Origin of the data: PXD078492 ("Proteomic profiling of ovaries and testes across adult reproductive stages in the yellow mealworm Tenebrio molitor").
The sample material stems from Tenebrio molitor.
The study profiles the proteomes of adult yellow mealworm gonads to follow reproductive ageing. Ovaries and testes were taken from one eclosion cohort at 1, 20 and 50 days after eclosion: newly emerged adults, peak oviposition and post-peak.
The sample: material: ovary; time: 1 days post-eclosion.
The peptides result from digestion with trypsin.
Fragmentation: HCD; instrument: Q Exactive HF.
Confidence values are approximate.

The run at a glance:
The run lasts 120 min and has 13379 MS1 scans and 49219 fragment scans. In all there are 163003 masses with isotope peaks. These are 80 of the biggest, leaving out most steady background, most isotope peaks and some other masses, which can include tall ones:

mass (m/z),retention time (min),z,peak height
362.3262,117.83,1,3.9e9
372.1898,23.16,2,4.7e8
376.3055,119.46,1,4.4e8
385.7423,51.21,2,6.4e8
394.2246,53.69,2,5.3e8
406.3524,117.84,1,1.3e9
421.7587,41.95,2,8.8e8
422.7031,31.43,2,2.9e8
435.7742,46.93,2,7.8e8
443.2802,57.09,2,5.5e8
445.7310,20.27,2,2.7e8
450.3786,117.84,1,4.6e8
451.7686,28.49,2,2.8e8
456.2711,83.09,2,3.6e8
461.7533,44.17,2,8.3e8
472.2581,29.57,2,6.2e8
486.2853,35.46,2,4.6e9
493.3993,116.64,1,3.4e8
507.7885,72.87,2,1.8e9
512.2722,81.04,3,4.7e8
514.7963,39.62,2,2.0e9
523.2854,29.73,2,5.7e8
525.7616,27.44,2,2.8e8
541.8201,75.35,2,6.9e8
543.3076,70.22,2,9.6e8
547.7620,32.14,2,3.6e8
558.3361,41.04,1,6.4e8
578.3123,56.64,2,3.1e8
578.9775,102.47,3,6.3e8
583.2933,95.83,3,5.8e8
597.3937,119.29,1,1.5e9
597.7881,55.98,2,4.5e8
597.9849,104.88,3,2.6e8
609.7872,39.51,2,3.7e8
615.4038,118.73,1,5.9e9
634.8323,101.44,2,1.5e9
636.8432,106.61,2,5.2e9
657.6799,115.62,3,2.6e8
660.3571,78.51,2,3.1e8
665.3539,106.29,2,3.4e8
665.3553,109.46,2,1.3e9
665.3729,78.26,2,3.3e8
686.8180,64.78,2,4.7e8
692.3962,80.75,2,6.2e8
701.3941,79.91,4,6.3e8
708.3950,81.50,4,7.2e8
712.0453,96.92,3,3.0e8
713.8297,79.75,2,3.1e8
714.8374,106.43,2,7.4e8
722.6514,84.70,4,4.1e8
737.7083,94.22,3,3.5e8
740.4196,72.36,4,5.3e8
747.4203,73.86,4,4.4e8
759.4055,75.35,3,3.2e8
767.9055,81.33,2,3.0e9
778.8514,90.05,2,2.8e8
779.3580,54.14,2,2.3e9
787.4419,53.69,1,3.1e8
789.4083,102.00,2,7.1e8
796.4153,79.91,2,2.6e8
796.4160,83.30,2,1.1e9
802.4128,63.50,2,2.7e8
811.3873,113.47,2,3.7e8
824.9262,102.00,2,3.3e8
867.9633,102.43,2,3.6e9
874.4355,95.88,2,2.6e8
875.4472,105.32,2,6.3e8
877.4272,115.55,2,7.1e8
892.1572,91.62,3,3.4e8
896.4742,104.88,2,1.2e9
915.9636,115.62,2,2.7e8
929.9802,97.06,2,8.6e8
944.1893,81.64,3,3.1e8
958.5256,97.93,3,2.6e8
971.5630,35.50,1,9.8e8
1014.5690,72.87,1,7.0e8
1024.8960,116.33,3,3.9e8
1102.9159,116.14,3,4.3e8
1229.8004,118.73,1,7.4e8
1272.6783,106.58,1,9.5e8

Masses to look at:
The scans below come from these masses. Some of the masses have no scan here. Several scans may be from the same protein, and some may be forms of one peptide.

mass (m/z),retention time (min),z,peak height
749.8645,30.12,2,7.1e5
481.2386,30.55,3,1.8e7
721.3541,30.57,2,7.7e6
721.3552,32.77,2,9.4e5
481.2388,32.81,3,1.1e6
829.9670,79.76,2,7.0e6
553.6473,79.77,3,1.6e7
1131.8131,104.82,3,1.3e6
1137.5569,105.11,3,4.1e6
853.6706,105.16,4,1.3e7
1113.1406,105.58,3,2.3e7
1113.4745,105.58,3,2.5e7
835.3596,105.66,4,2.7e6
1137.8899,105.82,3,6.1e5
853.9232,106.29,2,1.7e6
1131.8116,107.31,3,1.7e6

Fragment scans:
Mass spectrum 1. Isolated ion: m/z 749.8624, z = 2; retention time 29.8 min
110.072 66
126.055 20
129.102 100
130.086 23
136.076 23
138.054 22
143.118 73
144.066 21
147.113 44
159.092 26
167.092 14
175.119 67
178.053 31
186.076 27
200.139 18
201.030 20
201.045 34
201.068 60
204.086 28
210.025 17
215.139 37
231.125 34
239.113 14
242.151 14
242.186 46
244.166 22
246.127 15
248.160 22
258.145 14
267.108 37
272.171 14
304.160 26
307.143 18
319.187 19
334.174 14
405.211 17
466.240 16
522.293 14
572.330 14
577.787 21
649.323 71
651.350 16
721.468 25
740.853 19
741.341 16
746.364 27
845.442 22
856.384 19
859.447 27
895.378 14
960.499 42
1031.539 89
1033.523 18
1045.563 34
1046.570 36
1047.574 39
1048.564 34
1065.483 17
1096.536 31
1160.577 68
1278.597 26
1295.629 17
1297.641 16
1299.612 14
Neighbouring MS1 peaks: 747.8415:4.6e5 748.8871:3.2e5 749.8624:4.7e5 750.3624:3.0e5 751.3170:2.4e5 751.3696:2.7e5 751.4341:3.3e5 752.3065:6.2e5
Leading candidate: C(cam)LAH(cam)NGGQVAWTK
Probability: 0.75
Annotated peaks:
110.072 66 immonium H
126.055 20 ?
129.102 100 y1-H2O+
130.086 23 y1-NH3+
136.076 23 ?
138.054 22 ?
143.118 73 ?
144.066 21 ?
147.113 44 y1+
159.092 26 immonium W
167.092 14 ?
175.119 67 ?
178.053 31 ?
186.076 27 ?
200.139 18 ?
201.030 20 ?
201.045 34 ?
201.068 60 ?
204.086 28 ?
210.025 17 ?
215.139 37 ?
231.125 34 ?
239.113 14 ?
242.151 14 ?
242.186 46 ?
244.166 22 ?
246.127 15 a2+
248.160 22 y2+
258.145 14 ?
267.108 37 ?
272.171 14 ?
304.160 26 ?
307.143 18 ?
319.187 19 ?
334.174 14 ?
405.211 17 ?
466.240 16 ?
522.293 14 ?
572.330 14 ?
577.787 21 y10++
649.323 71 ?
651.350 16 ?
721.468 25 ?
740.853 19 parent-H2O++
741.341 16 parent-NH3++
746.364 27 ?
845.442 22 ?
856.384 19 ?
859.447 27 ?
895.378 14 b8+
960.499 42 y9+
1031.539 89 ?
1033.523 18 ?
1045.563 34 ?
1046.570 36 ?
1047.574 39 ?
1048.564 34 ?
1065.483 17 b10+
1096.536 31 ?
1160.577 68 ?
1278.597 26 ?
1295.629 17 ?
1297.641 16 ?
1299.612 14 ?

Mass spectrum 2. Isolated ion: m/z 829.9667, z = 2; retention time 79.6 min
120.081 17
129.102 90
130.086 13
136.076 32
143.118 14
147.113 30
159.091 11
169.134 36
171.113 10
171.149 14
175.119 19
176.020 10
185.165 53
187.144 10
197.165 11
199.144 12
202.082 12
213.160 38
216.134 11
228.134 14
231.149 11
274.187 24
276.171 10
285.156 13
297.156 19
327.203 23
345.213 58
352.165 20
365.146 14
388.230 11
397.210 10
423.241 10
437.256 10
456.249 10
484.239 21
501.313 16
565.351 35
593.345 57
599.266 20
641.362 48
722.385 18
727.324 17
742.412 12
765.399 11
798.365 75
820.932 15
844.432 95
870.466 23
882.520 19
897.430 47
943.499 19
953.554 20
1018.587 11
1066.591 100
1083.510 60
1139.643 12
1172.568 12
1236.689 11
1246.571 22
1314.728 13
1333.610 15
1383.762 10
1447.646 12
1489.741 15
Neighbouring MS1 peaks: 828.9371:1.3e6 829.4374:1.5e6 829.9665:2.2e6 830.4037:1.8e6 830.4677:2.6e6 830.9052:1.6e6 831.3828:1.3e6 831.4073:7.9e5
Leading candidate: KFFGLPVGATPAQPTK
Probability: 0.99
Annotated peaks:
120.081 17 immonium F
129.102 90 y1-H2O+
130.086 13 y1-NH3+
136.076 32 ?
143.118 14 ?
147.113 30 y1+
159.091 11 ?
169.134 36 ?
171.113 10 ?
171.149 14 ?
175.119 19 ?
176.020 10 ?
185.165 53 ?
187.144 10 ?
197.165 11 ?
199.144 12 ?
202.082 12 ?
213.160 38 ?
216.134 11 ?
228.134 14 int(VGA)
231.149 11 ?
274.187 24 ?
276.171 10 b2+
285.156 13 ?
297.156 19 int(PAQ)
327.203 23 y3-H2O+
345.213 58 y3+
352.165 20 int(FFG)
365.146 14 ?
388.230 11 ?
397.210 10 ?
423.241 10 b3+
437.256 10 ?
456.249 10 y4-NH3+
484.239 21 ?
501.313 16 ?
565.351 35 a5+
593.345 57 b5+
599.266 20 ?
641.362 48 y6+
722.385 18 ?
727.324 17 ?
742.412 12 y7+
765.399 11 ?
798.365 75 ?
820.932 15 ?
844.432 95 ?
870.466 23 y9+
882.520 19 ?
897.430 47 ?
943.499 19 ?
953.554 20 ?
1018.587 11 ?
1066.591 100 y11+
1083.510 60 ?
1139.643 12 ?
1172.568 12 ?
1236.689 11 y13+
1246.571 22 ?
1314.728 13 b13+
1333.610 15 ?
1383.762 10 y14+
1447.646 12 ?
1489.741 15 ?
Likely also present: VLNSYWVAQDSSYK (2+), giving b2+ 213.160, y3+ 397.210, y4+ 484.239, y5+ 599.266, y6+ 727.324, y7+ 798.365, y8+ 897.430, y9+ 1083.510, y10+ 1246.571, y11+ 1333.610, y12+ 1447.646

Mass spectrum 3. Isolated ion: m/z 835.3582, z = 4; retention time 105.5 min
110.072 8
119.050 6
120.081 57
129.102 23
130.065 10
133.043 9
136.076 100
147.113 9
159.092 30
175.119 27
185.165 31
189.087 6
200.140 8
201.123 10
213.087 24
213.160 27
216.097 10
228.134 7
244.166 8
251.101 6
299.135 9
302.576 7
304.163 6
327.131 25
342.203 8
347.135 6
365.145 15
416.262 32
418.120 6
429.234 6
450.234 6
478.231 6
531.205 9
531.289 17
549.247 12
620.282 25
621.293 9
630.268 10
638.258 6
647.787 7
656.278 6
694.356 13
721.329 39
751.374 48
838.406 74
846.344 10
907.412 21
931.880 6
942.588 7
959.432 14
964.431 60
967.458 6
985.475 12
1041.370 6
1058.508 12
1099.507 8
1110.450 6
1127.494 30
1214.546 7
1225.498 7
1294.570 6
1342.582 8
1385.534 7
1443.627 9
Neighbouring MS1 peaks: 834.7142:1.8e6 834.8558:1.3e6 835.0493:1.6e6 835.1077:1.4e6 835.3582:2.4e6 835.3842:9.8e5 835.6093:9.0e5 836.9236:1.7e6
Leading candidate: YSNLC(cam)ALC(cam)EHPEIC(cam)DYPDNFSGYDGALR selected as M+2
Probability: 0.99
Annotated peaks:
110.072 8 immonium H
119.050 6 ?
120.081 57 immonium F
129.102 23 ?
130.065 10 ?
133.043 9 immonium C(cam)
136.076 100 immonium Y
147.113 9 ?
159.092 30 ?
175.119 27 y1+
185.165 31 ?
189.087 6 ?
200.140 8 int(NL-CO)
201.123 10 ?
213.087 24 int(PD)
213.160 27 ?
216.097 10 ?
228.134 7 int(NL)
244.166 8 ?
251.101 6 b2+
299.135 9 ?
302.576 7 ?
304.163 6 ?
327.131 25 int(PDN)
342.203 8 ?
347.135 6 b3-H2O+
365.145 15 b3+
416.262 32 y4+
418.120 6 ?
429.234 6 ?
450.234 6 a4+
478.231 6 b4+
531.205 9 ?
531.289 17 y5+
549.247 12 ?
620.282 25 ?
621.293 9 ?
630.268 10 ?
638.258 6 b5+
647.787 7 y12-NH3++
656.278 6 ?
694.356 13 y6+
721.329 39 ?
751.374 48 y7+
838.406 74 y8+
846.344 10 ?
907.412 21 ?
931.880 6 b15++
942.588 7 ?
959.432 14 ?
964.431 60 ?
967.458 6 y9-H2O+
985.475 12 y9+
1041.370 6 ?
1058.508 12 ?
1099.507 8 ?
1110.450 6 b18-H2O++
1127.494 30 ?
1214.546 7 y11+
1225.498 7 ?
1294.570 6 y12-NH3+
1342.582 8 ?
1385.534 7 ?
1443.627 9 ?

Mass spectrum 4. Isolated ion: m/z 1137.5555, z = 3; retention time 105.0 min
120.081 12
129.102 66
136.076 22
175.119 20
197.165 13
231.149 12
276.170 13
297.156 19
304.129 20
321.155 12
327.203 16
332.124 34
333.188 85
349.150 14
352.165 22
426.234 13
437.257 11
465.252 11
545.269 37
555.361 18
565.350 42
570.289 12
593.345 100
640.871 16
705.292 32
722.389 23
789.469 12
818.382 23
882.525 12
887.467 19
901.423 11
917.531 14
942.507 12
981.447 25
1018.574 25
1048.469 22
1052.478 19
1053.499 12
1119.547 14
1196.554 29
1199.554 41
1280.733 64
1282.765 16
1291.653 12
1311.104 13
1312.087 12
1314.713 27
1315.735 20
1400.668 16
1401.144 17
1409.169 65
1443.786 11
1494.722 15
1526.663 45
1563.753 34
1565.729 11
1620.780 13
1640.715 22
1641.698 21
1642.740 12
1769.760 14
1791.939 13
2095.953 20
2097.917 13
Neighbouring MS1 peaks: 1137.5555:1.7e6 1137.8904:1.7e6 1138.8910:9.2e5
Leading candidate: KFFGLPVGATPAQPTKENPDDFAYLC(cam)PDGTR selected as M+1
Probability: 0.99
Annotated peaks:
120.081 12 immonium F
129.102 66 ?
136.076 22 immonium Y
175.119 20 y1+
197.165 13 ?
231.149 12 ?
276.170 13 b2+
297.156 19 int(PAQ)
304.129 20 ?
321.155 12 ?
327.203 16 int(PTK)
332.124 34 ?
333.188 85 y3+
349.150 14 ?
352.165 22 int(FFG)
426.234 13 int(PVGAT)
437.257 11 ?
465.252 11 int(FFGL)
545.269 37 y5+
555.361 18 ?
565.350 42 a5+
570.289 12 int(PTKEN)
593.345 100 b5+
640.871 16 ?
705.292 32 y6+
722.389 23 ?
789.469 12 b7+
818.382 23 y7+
882.525 12 ?
887.467 19 ?
901.423 11 ?
917.531 14 b9+
942.507 12 b18++
981.447 25 y8+
1018.574 25 b10+
1048.469 22 y18++
1052.478 19 y9+
1053.499 12 ?
1119.547 14 ?
1196.554 29 y21++
1199.554 41 y10+
1280.733 64 ?
1282.765 16 ?
1291.653 12 ?
1311.104 13 y24++
1312.087 12 ?
1314.713 27 b13+
1315.735 20 ?
1400.668 16 y26-NH3++
1401.144 17 ?
1409.169 65 y26++
1443.786 11 ?
1494.722 15 ?
1526.663 45 y13+
1563.753 34 ?
1565.729 11 ?
1620.780 13 ?
1640.715 22 y14+
1641.698 21 ?
1642.740 12 ?
1769.760 14 y15+
1791.939 13 ?
2095.953 20 y18+
2097.917 13 ?

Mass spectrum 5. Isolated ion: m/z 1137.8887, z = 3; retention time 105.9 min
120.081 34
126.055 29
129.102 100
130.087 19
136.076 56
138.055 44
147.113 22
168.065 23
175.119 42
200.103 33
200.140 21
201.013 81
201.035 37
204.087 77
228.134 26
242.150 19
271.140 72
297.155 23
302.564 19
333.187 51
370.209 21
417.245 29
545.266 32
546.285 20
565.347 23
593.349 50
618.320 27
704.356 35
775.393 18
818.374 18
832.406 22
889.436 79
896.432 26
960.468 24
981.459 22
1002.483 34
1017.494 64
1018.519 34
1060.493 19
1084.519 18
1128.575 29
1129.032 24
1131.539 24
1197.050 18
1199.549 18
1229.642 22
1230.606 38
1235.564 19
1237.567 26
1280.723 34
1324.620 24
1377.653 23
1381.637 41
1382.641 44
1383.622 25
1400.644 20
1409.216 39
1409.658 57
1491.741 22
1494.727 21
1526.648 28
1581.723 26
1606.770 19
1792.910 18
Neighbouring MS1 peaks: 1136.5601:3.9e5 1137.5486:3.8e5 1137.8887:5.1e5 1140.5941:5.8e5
Leading candidate: KFFGLPVGATPAQPTKEN(deam)PDDFAYLC(cam)PDGTR selected as M+1
Probability: 0.65
Other possibilities: KFFGLPVGATPAQ(deam)PTKENPDDFAYLC(cam)PDGTR selected as M+1 - 0.15; KFFGLPVGATPAQPTKENPDDFAYLC(cam)PDGTR selected as M+2 - 0.10
Annotated peaks for the leading candidate:
120.081 34 immonium F
126.055 29 ?
129.102 100 ?
130.087 19 ?
136.076 56 immonium Y
138.055 44 ?
147.113 22 ?
168.065 23 ?
175.119 42 y1+
200.103 33 ?
200.140 21 ?
201.013 81 ?
201.035 37 ?
204.087 77 ?
228.134 26 int(VGA)
242.150 19 ?
271.140 72 ?
297.155 23 int(PAQ)
302.564 19 ?
333.187 51 y3+
370.209 21 ?
417.245 29 ?
545.266 32 y5+
546.285 20 ?
565.347 23 a5+
593.349 50 b5+
618.320 27 ?
704.356 35 ?
775.393 18 ?
818.374 18 y7+
832.406 22 ?
889.436 79 ?
896.432 26 ?
960.468 24 ?
981.459 22 y8+
1002.483 34 ?
1017.494 64 ?
1018.519 34 ?
1060.493 19 ?
1084.519 18 ?
1128.575 29 ?
1129.032 24 ?
1131.539 24 parent-H2O+++
1197.050 18 y21++
1199.549 18 y10+
1229.642 22 ?
1230.606 38 ?
1235.564 19 ?
1237.567 26 ?
1280.723 34 ?
1324.620 24 ?
1377.653 23 ?
1381.637 41 ?
1382.641 44 ?
1383.622 25 ?
1400.644 20 y26-H2O++
1409.216 39 ?
1409.658 57 y26++
1491.741 22 ?
1494.727 21 y28++
1526.648 28 y13+
1581.723 26 ?
1606.770 19 ?
1792.910 18 ?

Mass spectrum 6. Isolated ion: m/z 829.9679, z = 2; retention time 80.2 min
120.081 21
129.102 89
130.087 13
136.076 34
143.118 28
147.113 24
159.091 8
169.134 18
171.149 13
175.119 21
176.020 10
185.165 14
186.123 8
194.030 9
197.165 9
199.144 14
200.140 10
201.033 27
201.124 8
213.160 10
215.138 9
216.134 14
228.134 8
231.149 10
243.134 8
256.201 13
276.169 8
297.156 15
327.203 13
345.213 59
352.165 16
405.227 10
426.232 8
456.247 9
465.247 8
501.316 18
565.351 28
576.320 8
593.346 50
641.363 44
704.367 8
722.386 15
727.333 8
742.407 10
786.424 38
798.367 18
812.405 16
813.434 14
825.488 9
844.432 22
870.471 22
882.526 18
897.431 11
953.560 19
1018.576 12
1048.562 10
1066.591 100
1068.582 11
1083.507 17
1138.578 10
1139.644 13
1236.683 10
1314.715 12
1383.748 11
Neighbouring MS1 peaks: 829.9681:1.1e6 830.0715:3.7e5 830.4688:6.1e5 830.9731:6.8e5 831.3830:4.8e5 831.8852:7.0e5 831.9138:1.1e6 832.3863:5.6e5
The same precursor as scan 2. Recurring here: scan 2's y1+, y3+, y6+, y7+, y9+, y11+, y13+ and y14+.
Leading candidate: KFFGLPVGATPAQPTK
Probability: 0.99
Annotated peaks:
120.081 21 immonium F
129.102 89 y1-H2O+
130.087 13 y1-NH3+
136.076 34 ?
143.118 28 ?
147.113 24 y1+
159.091 8 ?
169.134 18 ?
171.149 13 ?
175.119 21 ?
176.020 10 ?
185.165 14 ?
186.123 8 ?
194.030 9 ?
197.165 9 ?
199.144 14 ?
200.140 10 ?
201.033 27 ?
201.124 8 ?
213.160 10 ?
215.138 9 ?
216.134 14 ?
228.134 8 int(VGA)
231.149 10 ?
243.134 8 ?
256.201 13 ?
276.169 8 b2+
297.156 15 int(PAQ)
327.203 13 y3-H2O+
345.213 59 y3+
352.165 16 int(FFG)
405.227 10 b3-H2O+
426.232 8 int(PVGAT)
456.247 9 y4-NH3+
465.247 8 int(FFGL)
501.316 18 ?
565.351 28 a5+
576.320 8 b5-NH3+
593.346 50 b5+
641.363 44 y6+
704.367 8 ?
722.386 15 ?
727.333 8 ?
742.407 10 y7+
786.424 38 ?
798.367 18 ?
812.405 16 ?
813.434 14 y8+
825.488 9 ?
844.432 22 ?
870.471 22 y9+
882.526 18 ?
897.431 11 ?
953.560 19 ?
1018.576 12 b10+
1048.562 10 y11-H2O+
1066.591 100 y11+
1068.582 11 ?
1083.507 17 ?
1138.578 10 ?
1139.644 13 ?
1236.683 10 y13+
1314.715 12 b13+
1383.748 11 y14+

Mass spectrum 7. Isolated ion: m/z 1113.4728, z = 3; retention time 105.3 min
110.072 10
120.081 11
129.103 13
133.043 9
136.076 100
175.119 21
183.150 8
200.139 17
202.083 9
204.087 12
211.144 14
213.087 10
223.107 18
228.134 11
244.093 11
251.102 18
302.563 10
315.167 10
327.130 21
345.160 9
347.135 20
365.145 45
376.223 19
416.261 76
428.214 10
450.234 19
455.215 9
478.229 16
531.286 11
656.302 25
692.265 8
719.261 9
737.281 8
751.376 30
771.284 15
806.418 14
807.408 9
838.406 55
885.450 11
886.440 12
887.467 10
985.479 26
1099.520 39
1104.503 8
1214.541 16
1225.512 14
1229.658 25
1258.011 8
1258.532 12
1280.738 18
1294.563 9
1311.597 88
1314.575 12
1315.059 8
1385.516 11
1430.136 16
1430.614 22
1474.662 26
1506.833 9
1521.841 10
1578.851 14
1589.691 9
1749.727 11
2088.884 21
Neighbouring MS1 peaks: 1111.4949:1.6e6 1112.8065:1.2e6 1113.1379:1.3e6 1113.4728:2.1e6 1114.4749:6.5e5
Leading candidate: YSNLC(cam)ALC(cam)EHPEIC(cam)DYPDNFSGYDGALR selected as M+2
Probability: 0.99
Annotated peaks:
110.072 10 immonium H
120.081 11 immonium F
129.103 13 ?
133.043 9 immonium C(cam)
136.076 100 immonium Y
175.119 21 y1+
183.150 8 ?
200.139 17 int(NL-CO)
202.083 9 int(SN)
204.087 12 ?
211.144 14 ?
213.087 10 int(PD)
223.107 18 a2+
228.134 11 int(NL)
244.093 11 int(DGA)
251.102 18 b2+
302.563 10 ?
315.167 10 int(SNL)
327.130 21 int(PDN)
345.160 9 int(LC(cam)A)
347.135 20 b3-H2O+
365.145 45 b3+
376.223 19 ?
416.261 76 y4+
428.214 10 ?
450.234 19 a4+
455.215 9 ?
478.229 16 b4+
531.286 11 y5+
656.302 25 y12++
692.265 8 b6-NH3+
719.261 9 ?
737.281 8 ?
751.376 30 y7+
771.284 15 ?
806.418 14 ?
807.408 9 ?
838.406 55 y8+
885.450 11 ?
886.440 12 ?
887.467 10 ?
985.479 26 y9+
1099.520 39 y10+
1104.503 8 ?
1214.541 16 y11+
1225.512 14 ?
1229.658 25 ?
1258.011 8 y21++
1258.532 12 ?
1280.738 18 ?
1294.563 9 y12-NH3+
1311.597 88 y12+
1314.575 12 y22++
1315.059 8 ?
1385.516 11 ?
1430.136 16 ?
1430.614 22 ?
1474.662 26 y13+
1506.833 9 ?
1521.841 10 ?
1578.851 14 ?
1589.691 9 y14+
1749.727 11 y15+
2088.884 21 y18+

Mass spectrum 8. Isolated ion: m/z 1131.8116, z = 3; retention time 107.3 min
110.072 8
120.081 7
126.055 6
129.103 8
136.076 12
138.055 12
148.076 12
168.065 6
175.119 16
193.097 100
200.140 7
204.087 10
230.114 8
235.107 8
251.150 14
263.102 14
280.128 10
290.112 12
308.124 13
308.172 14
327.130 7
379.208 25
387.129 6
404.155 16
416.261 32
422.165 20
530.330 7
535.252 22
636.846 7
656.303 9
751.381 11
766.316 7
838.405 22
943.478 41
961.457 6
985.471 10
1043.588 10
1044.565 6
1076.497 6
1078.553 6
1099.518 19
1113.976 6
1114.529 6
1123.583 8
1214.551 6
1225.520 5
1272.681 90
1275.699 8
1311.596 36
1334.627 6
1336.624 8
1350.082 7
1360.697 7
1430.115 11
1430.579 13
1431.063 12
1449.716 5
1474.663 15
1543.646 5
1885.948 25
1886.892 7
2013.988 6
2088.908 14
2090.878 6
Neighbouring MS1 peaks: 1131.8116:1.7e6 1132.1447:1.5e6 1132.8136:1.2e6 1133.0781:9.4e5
Leading candidate: (cam)-YSNLC(cam)ALC(cam)EHPEIC(cam)DYPDNFSGYDGALR
Probability: 0.75
Annotated peaks:
110.072 8 immonium H
120.081 7 immonium F
126.055 6 ?
129.103 8 ?
136.076 12 immonium Y
138.055 12 ?
148.076 12 ?
168.065 6 ?
175.119 16 y1+
193.097 100 a1+
200.140 7 ?
204.087 10 ?
230.114 8 ?
235.107 8 int(FS)
251.150 14 ?
263.102 14 ?
280.128 10 a2+
290.112 12 b2-H2O+
308.124 13 b2+
308.172 14 ?
327.130 7 int(PDN)
379.208 25 ?
387.129 6 ?
404.155 16 b3-H2O+
416.261 32 y4+
422.165 20 b3+
530.330 7 ?
535.252 22 b4+
636.846 7 ?
656.303 9 y12++
751.381 11 y7+
766.316 7 b6+
838.405 22 y8+
943.478 41 ?
961.457 6 ?
985.471 10 y9+
1043.588 10 ?
1044.565 6 ?
1076.497 6 ?
1078.553 6 ?
1099.518 19 y10+
1113.976 6 ?
1114.529 6 ?
1123.583 8 ?
1214.551 6 y11+
1225.520 5 ?
1272.681 90 ?
1275.699 8 ?
1311.596 36 y12+
1334.627 6 ?
1336.624 8 ?
1350.082 7 y23++
1360.697 7 ?
1430.115 11 y24++
1430.579 13 ?
1431.063 12 ?
1449.716 5 ?
1474.663 15 y13+
1543.646 5 y26++
1885.948 25 ?
1886.892 7 ?
2013.988 6 ?
2088.908 14 y18+
2090.878 6 ?

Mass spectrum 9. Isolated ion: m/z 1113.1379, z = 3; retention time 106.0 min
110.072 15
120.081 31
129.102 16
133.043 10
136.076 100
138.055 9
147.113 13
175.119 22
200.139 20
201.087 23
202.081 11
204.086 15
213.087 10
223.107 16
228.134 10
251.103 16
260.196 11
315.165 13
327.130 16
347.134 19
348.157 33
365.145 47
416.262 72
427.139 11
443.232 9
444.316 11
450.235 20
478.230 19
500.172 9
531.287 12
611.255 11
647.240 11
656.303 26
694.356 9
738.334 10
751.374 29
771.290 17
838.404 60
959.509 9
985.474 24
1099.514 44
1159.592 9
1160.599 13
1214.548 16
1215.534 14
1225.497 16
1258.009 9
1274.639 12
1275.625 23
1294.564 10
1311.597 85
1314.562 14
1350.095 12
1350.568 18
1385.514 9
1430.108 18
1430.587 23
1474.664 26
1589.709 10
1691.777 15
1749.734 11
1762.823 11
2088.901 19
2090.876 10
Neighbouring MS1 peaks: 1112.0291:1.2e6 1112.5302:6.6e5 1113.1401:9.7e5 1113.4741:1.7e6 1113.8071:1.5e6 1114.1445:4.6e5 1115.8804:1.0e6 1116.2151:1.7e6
Leading candidate: YSNLC(cam)ALC(cam)EHPEIC(cam)DYPDNFSGYDGALR selected as M+1
Probability: 0.99
Annotated peaks:
110.072 15 immonium H
120.081 31 immonium F
129.102 16 ?
133.043 10 immonium C(cam)
136.076 100 immonium Y
138.055 9 ?
147.113 13 ?
175.119 22 y1+
200.139 20 int(NL-CO)
201.087 23 ?
202.081 11 int(SN)
204.086 15 ?
213.087 10 int(PD)
223.107 16 a2+
228.134 10 int(NL)
251.103 16 b2+
260.196 11 ?
315.165 13 int(SNL)
327.130 16 int(PDN)
347.134 19 b3-H2O+
348.157 33 ?
365.145 47 b3+
416.262 72 y4+
427.139 11 int(C(cam)EH)
443.232 9 ?
444.316 11 ?
450.235 20 a4+
478.230 19 b4+
500.172 9 ?
531.287 12 y5+
611.255 11 ?
647.240 11 ?
656.303 26 y12++
694.356 9 y6+
738.334 10 ?
751.374 29 y7+
771.290 17 ?
838.404 60 y8+
959.509 9 ?
985.474 24 y9+
1099.514 44 y10+
1159.592 9 ?
1160.599 13 ?
1214.548 16 y11+
1215.534 14 ?
1225.497 16 ?
1258.009 9 y21++
1274.639 12 ?
1275.625 23 ?
1294.564 10 y12-NH3+
1311.597 85 y12+
1314.562 14 y22++
1350.095 12 y23++
1350.568 18 ?
1385.514 9 ?
1430.108 18 y24++
1430.587 23 ?
1474.664 26 y13+
1589.709 10 y14+
1691.777 15 ?
1749.734 11 y15+
1762.823 11 ?
2088.901 19 y18+
2090.876 10 ?

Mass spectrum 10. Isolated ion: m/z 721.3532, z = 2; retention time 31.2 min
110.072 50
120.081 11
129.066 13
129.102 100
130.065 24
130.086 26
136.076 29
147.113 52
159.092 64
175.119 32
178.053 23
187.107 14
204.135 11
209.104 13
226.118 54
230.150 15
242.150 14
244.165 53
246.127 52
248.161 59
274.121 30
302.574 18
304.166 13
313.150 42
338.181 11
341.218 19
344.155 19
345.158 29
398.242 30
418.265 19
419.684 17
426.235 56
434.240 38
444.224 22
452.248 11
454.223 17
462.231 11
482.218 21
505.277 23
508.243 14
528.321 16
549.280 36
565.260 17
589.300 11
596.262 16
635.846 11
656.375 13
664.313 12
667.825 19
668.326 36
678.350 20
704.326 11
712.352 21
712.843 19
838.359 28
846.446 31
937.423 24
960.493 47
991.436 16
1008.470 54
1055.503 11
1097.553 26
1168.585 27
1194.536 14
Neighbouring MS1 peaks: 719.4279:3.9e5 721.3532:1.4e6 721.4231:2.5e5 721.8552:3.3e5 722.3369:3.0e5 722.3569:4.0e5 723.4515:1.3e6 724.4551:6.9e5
Leading candidate: C(cam)LAHNGGQVAWTK
Probability: 0.99
Annotated peaks:
110.072 50 immonium H
120.081 11 ?
129.066 13 ?
129.102 100 y1-H2O+
130.065 24 ?
130.086 26 y1-NH3+
136.076 29 ?
147.113 52 y1+
159.092 64 immonium W
175.119 32 ?
178.053 23 ?
187.107 14 ?
204.135 11 ?
209.104 13 int(AH)
226.118 54 ?
230.150 15 y2-H2O+
242.150 14 ?
244.165 53 ?
246.127 52 a2+
248.161 59 y2+
274.121 30 b2+
302.574 18 ?
304.166 13 ?
313.150 42 ?
338.181 11 ?
341.218 19 ?
344.155 19 ?
345.158 29 b3+
398.242 30 ?
418.265 19 ?
419.684 17 b8++
426.235 56 ?
434.240 38 y3+
444.224 22 ?
452.248 11 ?
454.223 17 a4+
462.231 11 ?
482.218 21 b4+
505.277 23 y4+
508.243 14 ?
528.321 16 ?
549.280 36 y10++
565.260 17 ?
589.300 11 ?
596.262 16 b5+
635.846 11 ?
656.375 13 ?
664.313 12 ?
667.825 19 ?
668.326 36 ?
678.350 20 ?
704.326 11 ?
712.352 21 parent-H2O++
712.843 19 parent-NH3++
838.359 28 b8+
846.446 31 y8+
937.423 24 b9+
960.493 47 y9+
991.436 16 b10-NH3+
1008.470 54 b10+
1055.503 11 ?
1097.553 26 y10+
1168.585 27 y11+
1194.536 14 b11+

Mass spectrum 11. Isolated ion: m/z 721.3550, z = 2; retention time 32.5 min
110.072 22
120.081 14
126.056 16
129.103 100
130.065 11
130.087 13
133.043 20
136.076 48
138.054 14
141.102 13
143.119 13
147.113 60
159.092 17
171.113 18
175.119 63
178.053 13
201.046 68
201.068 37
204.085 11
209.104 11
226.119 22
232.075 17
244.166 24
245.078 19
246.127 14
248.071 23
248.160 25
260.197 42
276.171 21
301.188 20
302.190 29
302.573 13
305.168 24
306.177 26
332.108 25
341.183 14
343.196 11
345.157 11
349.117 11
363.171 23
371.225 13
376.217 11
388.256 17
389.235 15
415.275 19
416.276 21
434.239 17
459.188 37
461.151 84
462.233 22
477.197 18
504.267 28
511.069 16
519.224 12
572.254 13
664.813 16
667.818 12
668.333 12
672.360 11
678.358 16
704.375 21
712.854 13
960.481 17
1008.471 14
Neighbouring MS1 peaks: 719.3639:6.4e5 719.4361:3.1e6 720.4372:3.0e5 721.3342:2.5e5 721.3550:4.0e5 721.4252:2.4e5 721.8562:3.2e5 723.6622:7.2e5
Same precursor as scan 10. The peaks in common include scan 10's b3+, b10+, y1+, y2+, y3+ and y9+.
Leading candidate: C(cam)LAHNGGQVAWTK
Probability: 0.90
Annotated peaks:
110.072 22 immonium H
120.081 14 ?
126.056 16 ?
129.103 100 y1-H2O+
130.065 11 ?
130.087 13 y1-NH3+
133.043 20 a1+
136.076 48 ?
138.054 14 ?
141.102 13 ?
143.119 13 ?
147.113 60 y1+
159.092 17 immonium W
171.113 18 ?
175.119 63 ?
178.053 13 ?
201.046 68 ?
201.068 37 ?
204.085 11 ?
209.104 11 ?
226.119 22 ?
232.075 17 ?
244.166 24 ?
245.078 19 ?
246.127 14 a2+
248.071 23 ?
248.160 25 y2+
260.197 42 ?
276.171 21 ?
301.188 20 ?
302.190 29 ?
302.573 13 ?
305.168 24 ?
306.177 26 ?
332.108 25 ?
341.183 14 ?
343.196 11 ?
345.157 11 b3+
349.117 11 ?
363.171 23 ?
371.225 13 ?
376.217 11 ?
388.256 17 ?
389.235 15 ?
415.275 19 ?
416.276 21 ?
434.239 17 y3+
459.188 37 ?
461.151 84 ?
462.233 22 ?
477.197 18 ?
504.267 28 ?
511.069 16 ?
519.224 12 ?
572.254 13 ?
664.813 16 ?
667.818 12 ?
668.333 12 ?
672.360 11 ?
678.358 16 ?
704.375 21 ?
712.854 13 parent-NH3++
960.481 17 y9+
1008.471 14 b10+

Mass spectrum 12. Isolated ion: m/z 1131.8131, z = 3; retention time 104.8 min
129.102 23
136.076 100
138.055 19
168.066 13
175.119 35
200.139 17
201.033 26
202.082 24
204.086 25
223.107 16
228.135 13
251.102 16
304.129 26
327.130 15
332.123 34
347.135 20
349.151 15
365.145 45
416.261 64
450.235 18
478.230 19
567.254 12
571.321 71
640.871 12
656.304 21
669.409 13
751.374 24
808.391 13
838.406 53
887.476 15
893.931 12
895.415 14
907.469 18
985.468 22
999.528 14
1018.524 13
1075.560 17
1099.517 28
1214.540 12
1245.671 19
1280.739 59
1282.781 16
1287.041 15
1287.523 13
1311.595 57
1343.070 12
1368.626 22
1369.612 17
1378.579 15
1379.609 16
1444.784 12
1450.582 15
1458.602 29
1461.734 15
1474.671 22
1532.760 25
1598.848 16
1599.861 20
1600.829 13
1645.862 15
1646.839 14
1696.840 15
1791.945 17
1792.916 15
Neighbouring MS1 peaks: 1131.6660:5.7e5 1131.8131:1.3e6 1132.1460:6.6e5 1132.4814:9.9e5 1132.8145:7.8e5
Leading candidate: YSNLC(cam)ALC(cam)EH(cam)PEIC(cam)DYPDNFSGYDGALR
Probability: 0.40
Other possibilities: YSNLC(cam)ALC(cam)E(cam)HPEIC(cam)DYPDNFSGYDGALR - 0.15; YSNLC(cam)ALC(cam)EHPE(cam)IC(cam)DYPDNFSGYDGALR - 0.10; YSNLC(cam)ALC(cam)EHPEIC(cam)D(cam)YPDNFSGYDGALR - 0.05
Annotated peaks for the leading candidate:
129.102 23 ?
136.076 100 immonium Y
138.055 19 ?
168.066 13 ?
175.119 35 y1+
200.139 17 int(NL-CO)
201.033 26 ?
202.082 24 int(SN)
204.086 25 ?
223.107 16 a2+
228.135 13 int(NL)
251.102 16 b2+
304.129 26 ?
327.130 15 int(PDN)
332.123 34 ?
347.135 20 b3-H2O+
349.151 15 int(NFS)
365.145 45 b3+
416.261 64 y4+
450.235 18 a4+
478.230 19 b4+
567.254 12 ?
571.321 71 ?
640.871 12 ?
656.304 21 y12++
669.409 13 ?
751.374 24 y7+
808.391 13 ?
838.406 53 y8+
887.476 15 ?
893.931 12 ?
895.415 14 ?
907.469 18 ?
985.468 22 y9+
999.528 14 ?
1018.524 13 ?
1075.560 17 ?
1099.517 28 y10+
1214.540 12 y11+
1245.671 19 ?
1280.739 59 ?
1282.781 16 ?
1287.041 15 ?
1287.523 13 b10-H2O+
1311.595 57 y12+
1343.070 12 y22++
1368.626 22 ?
1369.612 17 ?
1378.579 15 y23++
1379.609 16 ?
1444.784 12 ?
1450.582 15 ?
1458.602 29 y24++
1461.734 15 ?
1474.671 22 y13+
1532.760 25 ?
1598.848 16 ?
1599.861 20 ?
1600.829 13 ?
1645.862 15 ?
1646.839 14 ?
1696.840 15 ?
1791.945 17 ?
1792.916 15 ?

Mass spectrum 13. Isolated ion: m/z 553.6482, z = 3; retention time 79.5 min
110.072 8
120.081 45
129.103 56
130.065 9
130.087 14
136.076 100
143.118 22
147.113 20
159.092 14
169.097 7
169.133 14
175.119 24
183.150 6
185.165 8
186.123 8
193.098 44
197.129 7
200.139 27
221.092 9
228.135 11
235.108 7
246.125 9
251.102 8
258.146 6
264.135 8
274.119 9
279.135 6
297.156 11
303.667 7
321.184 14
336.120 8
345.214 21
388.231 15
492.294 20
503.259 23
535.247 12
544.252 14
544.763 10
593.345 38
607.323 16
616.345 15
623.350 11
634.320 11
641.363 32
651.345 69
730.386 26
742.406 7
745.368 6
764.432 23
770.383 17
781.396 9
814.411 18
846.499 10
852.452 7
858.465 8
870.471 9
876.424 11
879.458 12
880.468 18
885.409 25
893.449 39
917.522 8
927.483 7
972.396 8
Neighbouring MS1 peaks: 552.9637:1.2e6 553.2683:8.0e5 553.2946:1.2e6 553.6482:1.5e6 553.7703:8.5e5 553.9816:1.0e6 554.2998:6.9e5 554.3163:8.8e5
The same neutral mass as scan 6, at another charge. The peaks in common include that scan's b5+, y1+, y3+, y6+, y7+ and y9+.
Leading candidate: KFFGLPVGATPAQPTK
Probability: 0.90
Annotated peaks:
110.072 8 ?
120.081 45 immonium F
129.103 56 y1-H2O+
130.065 9 ?
130.087 14 y1-NH3+
136.076 100 ?
143.118 22 ?
147.113 20 y1+
159.092 14 ?
169.097 7 ?
169.133 14 ?
175.119 24 ?
183.150 6 ?
185.165 8 ?
186.123 8 ?
193.098 44 ?
197.129 7 ?
200.139 27 ?
221.092 9 ?
228.135 11 y4-H2O++
235.108 7 ?
246.125 9 ?
251.102 8 ?
258.146 6 ?
264.135 8 ?
274.119 9 ?
279.135 6 ?
297.156 11 int(PAQ)
303.667 7 ?
321.184 14 y6++
336.120 8 ?
345.214 21 y3+
388.231 15 ?
492.294 20 ?
503.259 23 ?
535.247 12 ?
544.252 14 ?
544.763 10 ?
593.345 38 b5+
607.323 16 ?
616.345 15 ?
623.350 11 y6-H2O+
634.320 11 ?
641.363 32 y6+
651.345 69 ?
730.386 26 ?
742.406 7 y7+
745.368 6 ?
764.432 23 ?
770.383 17 ?
781.396 9 ?
814.411 18 ?
846.499 10 b8+
852.452 7 y9-H2O+
858.465 8 ?
870.471 9 y9+
876.424 11 ?
879.458 12 ?
880.468 18 ?
885.409 25 ?
893.449 39 ?
917.522 8 b9+
927.483 7 ?
972.396 8 ?

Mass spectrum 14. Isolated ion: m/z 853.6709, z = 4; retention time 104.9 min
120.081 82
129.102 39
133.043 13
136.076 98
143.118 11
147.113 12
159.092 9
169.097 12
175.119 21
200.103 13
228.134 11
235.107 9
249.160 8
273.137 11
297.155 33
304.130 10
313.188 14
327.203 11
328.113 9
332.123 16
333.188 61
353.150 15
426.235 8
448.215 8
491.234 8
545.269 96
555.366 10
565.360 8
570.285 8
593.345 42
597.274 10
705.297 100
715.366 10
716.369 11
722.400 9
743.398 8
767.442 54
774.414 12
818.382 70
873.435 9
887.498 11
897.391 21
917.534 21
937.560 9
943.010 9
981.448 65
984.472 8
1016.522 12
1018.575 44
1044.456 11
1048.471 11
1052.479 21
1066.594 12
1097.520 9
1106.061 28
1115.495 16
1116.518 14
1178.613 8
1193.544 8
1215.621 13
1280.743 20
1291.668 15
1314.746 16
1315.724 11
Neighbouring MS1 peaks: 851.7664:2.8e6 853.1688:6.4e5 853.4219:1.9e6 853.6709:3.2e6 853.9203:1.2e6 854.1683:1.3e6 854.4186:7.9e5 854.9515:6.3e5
Leading candidate: KFFGLPVGATPAQPTKENPDDFAYLC(cam)PDGTR selected as M+2
Probability: 0.90
Annotated peaks:
120.081 82 immonium F
129.102 39 ?
133.043 13 immonium C(cam)
136.076 98 immonium Y
143.118 11 ?
147.113 12 ?
159.092 9 ?
169.097 12 int(PA)
175.119 21 y1+
200.103 13 int(AQ)
228.134 11 int(VGA)
235.107 9 int(AY)
249.160 8 ?
273.137 11 y5++
297.155 33 int(PAQ)
304.130 10 ?
313.188 14 ?
327.203 11 int(PTK)
328.113 9 int(PDD)
332.123 16 ?
333.188 61 y3+
353.150 15 y6++
426.235 8 int(PVGAT)
448.215 8 y4+
491.234 8 y8++
545.269 96 y5+
555.366 10 ?
565.360 8 ?
570.285 8 int(PTKEN)
593.345 42 b5+
597.274 10 ?
705.297 100 y6+
715.366 10 ?
716.369 11 ?
722.400 9 ?
743.398 8 ?
767.442 54 ?
774.414 12 ?
818.382 70 y7+
873.435 9 ?
887.498 11 ?
897.391 21 ?
917.534 21 b9+
937.560 9 ?
943.010 9 ?
981.448 65 y8+
984.472 8 ?
1016.522 12 ?
1018.575 44 b10+
1044.456 11 ?
1048.471 11 y18++
1052.479 21 y9+
1066.594 12 ?
1097.520 9 ?
1106.061 28 b21++
1115.495 16 ?
1116.518 14 ?
1178.613 8 ?
1193.544 8 ?
1215.621 13 ?
1280.743 20 ?
1291.668 15 ?
1314.746 16 ?
1315.724 11 ?

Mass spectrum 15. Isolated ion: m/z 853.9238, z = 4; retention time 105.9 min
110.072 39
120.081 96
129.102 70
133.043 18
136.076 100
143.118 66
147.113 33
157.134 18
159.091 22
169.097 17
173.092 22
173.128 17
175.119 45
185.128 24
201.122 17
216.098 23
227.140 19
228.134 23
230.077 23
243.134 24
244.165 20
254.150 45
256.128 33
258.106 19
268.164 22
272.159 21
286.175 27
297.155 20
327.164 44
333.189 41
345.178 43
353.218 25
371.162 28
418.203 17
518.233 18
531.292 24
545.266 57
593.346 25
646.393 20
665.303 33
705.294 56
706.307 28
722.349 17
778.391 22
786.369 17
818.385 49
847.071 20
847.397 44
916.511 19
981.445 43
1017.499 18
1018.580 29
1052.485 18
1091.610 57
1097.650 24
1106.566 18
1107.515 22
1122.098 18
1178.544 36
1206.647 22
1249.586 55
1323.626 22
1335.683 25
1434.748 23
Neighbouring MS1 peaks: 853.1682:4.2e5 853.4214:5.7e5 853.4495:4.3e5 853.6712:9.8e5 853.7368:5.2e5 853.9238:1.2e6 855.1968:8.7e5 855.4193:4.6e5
Leading candidate: KFFGLPVGATPAQPTKENPDDFAYLC(cam)PDGTR selected as M+3
Probability: 0.85
Annotated peaks:
110.072 39 ?
120.081 96 immonium F
129.102 70 ?
133.043 18 immonium C(cam)
136.076 100 immonium Y
143.118 66 ?
147.113 33 ?
157.134 18 ?
159.091 22 ?
169.097 17 ?
173.092 22 ?
173.128 17 ?
175.119 45 y1+
185.128 24 ?
201.122 17 ?
216.098 23 y4-NH3++
227.140 19 ?
228.134 23 int(VGA)
230.077 23 ?
243.134 24 ?
244.165 20 ?
254.150 45 int(PVG)
256.128 33 ?
258.106 19 ?
268.164 22 int(GLP)
272.159 21 ?
286.175 27 ?
297.155 20 int(PAQ)
327.164 44 int(QPT)
333.189 41 y3+
345.178 43 ?
353.218 25 ?
371.162 28 ?
418.203 17 ?
518.233 18 y9-NH3++
531.292 24 ?
545.266 57 y5+
593.346 25 b5+
646.393 20 ?
665.303 33 ?
705.294 56 y6+
706.307 28 y12-H2O++
722.349 17 ?
778.391 22 ?
786.369 17 ?
818.385 49 y7+
847.071 20 ?
847.397 44 ?
916.511 19 ?
981.445 43 y8+
1017.499 18 ?
1018.580 29 b10+
1052.485 18 y9+
1091.610 57 ?
1097.650 24 ?
1106.566 18 ?
1107.515 22 ?
1122.098 18 ?
1178.544 36 ?
1206.647 22 ?
1249.586 55 ?
1323.626 22 ?
1335.683 25 ?
1434.748 23 ?

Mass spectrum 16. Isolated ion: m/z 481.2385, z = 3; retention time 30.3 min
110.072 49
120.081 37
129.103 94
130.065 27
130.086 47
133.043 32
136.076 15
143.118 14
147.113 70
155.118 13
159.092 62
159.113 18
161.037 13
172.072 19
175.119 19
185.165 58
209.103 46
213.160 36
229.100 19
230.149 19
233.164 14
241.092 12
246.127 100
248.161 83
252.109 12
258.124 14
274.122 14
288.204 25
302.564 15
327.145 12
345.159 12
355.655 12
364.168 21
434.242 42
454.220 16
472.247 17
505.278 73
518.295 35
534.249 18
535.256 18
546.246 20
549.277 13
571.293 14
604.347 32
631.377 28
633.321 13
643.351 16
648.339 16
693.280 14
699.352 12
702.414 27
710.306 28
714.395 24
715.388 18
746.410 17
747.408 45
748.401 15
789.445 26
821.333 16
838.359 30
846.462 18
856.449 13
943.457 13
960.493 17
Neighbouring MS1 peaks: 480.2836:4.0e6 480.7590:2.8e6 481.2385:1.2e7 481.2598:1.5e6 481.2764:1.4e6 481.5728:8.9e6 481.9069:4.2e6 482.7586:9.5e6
Same neutral mass as scan 11, in a different charge state, but 2 min earlier. Recurring here: that scan's b3+, y1+, y2+, y3+ and y9+.
Leading candidate: C(cam)LAHNGGQVAWTK
Probability: 0.99
Annotated peaks:
110.072 49 immonium H
120.081 37 ?
129.103 94 y1-H2O+
130.065 27 ?
130.086 47 y1-NH3+
133.043 32 a1+
136.076 15 ?
143.118 14 ?
147.113 70 y1+
155.118 13 ?
159.092 62 immonium W
159.113 18 ?
161.037 13 ?
172.072 19 int(NG)
175.119 19 ?
185.165 58 ?
209.103 46 int(AH)
213.160 36 ?
229.100 19 ?
230.149 19 y2-H2O+
233.164 14 ?
241.092 12 ?
246.127 100 a2+
248.161 83 y2+
252.109 12 int(HN)
258.124 14 int(AW)
274.122 14 b2+
288.204 25 ?
302.564 15 ?
327.145 12 b6++
345.159 12 b3+
355.655 12 b7++
364.168 21 ?
434.242 42 y3+
454.220 16 ?
472.247 17 ?
505.278 73 y4+
518.295 35 ?
534.249 18 ?
535.256 18 ?
546.246 20 ?
549.277 13 y10++
571.293 14 ?
604.347 32 y5+
631.377 28 ?
633.321 13 ?
643.351 16 ?
648.339 16 ?
693.280 14 b7-NH3+
699.352 12 ?
702.414 27 ?
710.306 28 b7+
714.395 24 y6-H2O+
715.388 18 y6-NH3+
746.410 17 ?
747.408 45 ?
748.401 15 ?
789.445 26 ?
821.333 16 b8-NH3+
838.359 30 b8+
846.462 18 ?
856.449 13 ?
943.457 13 y9-NH3+
960.493 17 y9+

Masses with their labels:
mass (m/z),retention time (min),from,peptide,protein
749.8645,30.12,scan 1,C(cam)LAH(cam)NGGQVAWTK (uncertain),"Transferrin-like domain-containing protein (A0A8J6LC27), if the peptide is right"
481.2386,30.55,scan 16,C(cam)LAHNGGQVAWTK,Transferrin-like domain-containing protein (A0A8J6LC27)
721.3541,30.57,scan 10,C(cam)LAHNGGQVAWTK,Transferrin-like domain-containing protein (A0A8J6LC27)
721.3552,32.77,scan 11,C(cam)LAHNGGQVAWTK,Transferrin-like domain-containing protein (A0A8J6LC27)
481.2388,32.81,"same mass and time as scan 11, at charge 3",C(cam)LAHNGGQVAWTK,Transferrin-like domain-containing protein (A0A8J6LC27)
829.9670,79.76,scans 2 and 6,KFFGLPVGATPAQPTK,Transferrin-like domain-containing protein (A0A8J6LC27)
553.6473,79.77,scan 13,KFFGLPVGATPAQPTK,Transferrin-like domain-containing protein (A0A8J6LC27)
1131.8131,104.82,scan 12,YSNLC(cam)ALC(cam)EH(cam)PEIC(cam)DYPDNFSGYDGALR (only a guess),"Transferrin-like domain-containing protein (A0A8J6LC27), if the peptide is right"
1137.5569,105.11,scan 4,KFFGLPVGATPAQPTKENPDDFAYLC(cam)PDGTR selected as M+1,Transferrin-like domain-containing protein (A0A8J6LC27)
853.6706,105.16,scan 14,KFFGLPVGATPAQPTKENPDDFAYLC(cam)PDGTR selected as M+2,Transferrin-like domain-containing protein (A0A8J6LC27)
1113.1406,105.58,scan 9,YSNLC(cam)ALC(cam)EHPEIC(cam)DYPDNFSGYDGALR selected as M+1,Transferrin-like domain-containing protein (A0A8J6LC27)
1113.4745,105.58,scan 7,YSNLC(cam)ALC(cam)EHPEIC(cam)DYPDNFSGYDGALR selected as M+2,Transferrin-like domain-containing protein (A0A8J6LC27)
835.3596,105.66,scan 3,YSNLC(cam)ALC(cam)EHPEIC(cam)DYPDNFSGYDGALR selected as M+2,Transferrin-like domain-containing protein (A0A8J6LC27)
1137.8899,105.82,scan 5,KFFGLPVGATPAQPTKEN(deam)PDDFAYLC(cam)PDGTR selected as M+1 (uncertain),Transferrin-like domain-containing protein (A0A8J6LC27)
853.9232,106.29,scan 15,KFFGLPVGATPAQPTKENPDDFAYLC(cam)PDGTR selected as M+3,Transferrin-like domain-containing protein (A0A8J6LC27)
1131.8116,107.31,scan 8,(cam)-YSNLC(cam)ALC(cam)EHPEIC(cam)DYPDNFSGYDGALR (uncertain),"Transferrin-like domain-containing protein (A0A8J6LC27), if the peptide is right"

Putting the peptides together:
- Scans 2, 3, 4, 5, 6, 7, 9, 10, 11, 13, 14, 15 and 16: 4 peptides of Transferrin-like domain-containing protein (GEV33_008718, A0A8J6LC27). These scans cover residues 498-538 and 544-574 of its 1012 residues. Scans 1, 8 and 12 may belong here too.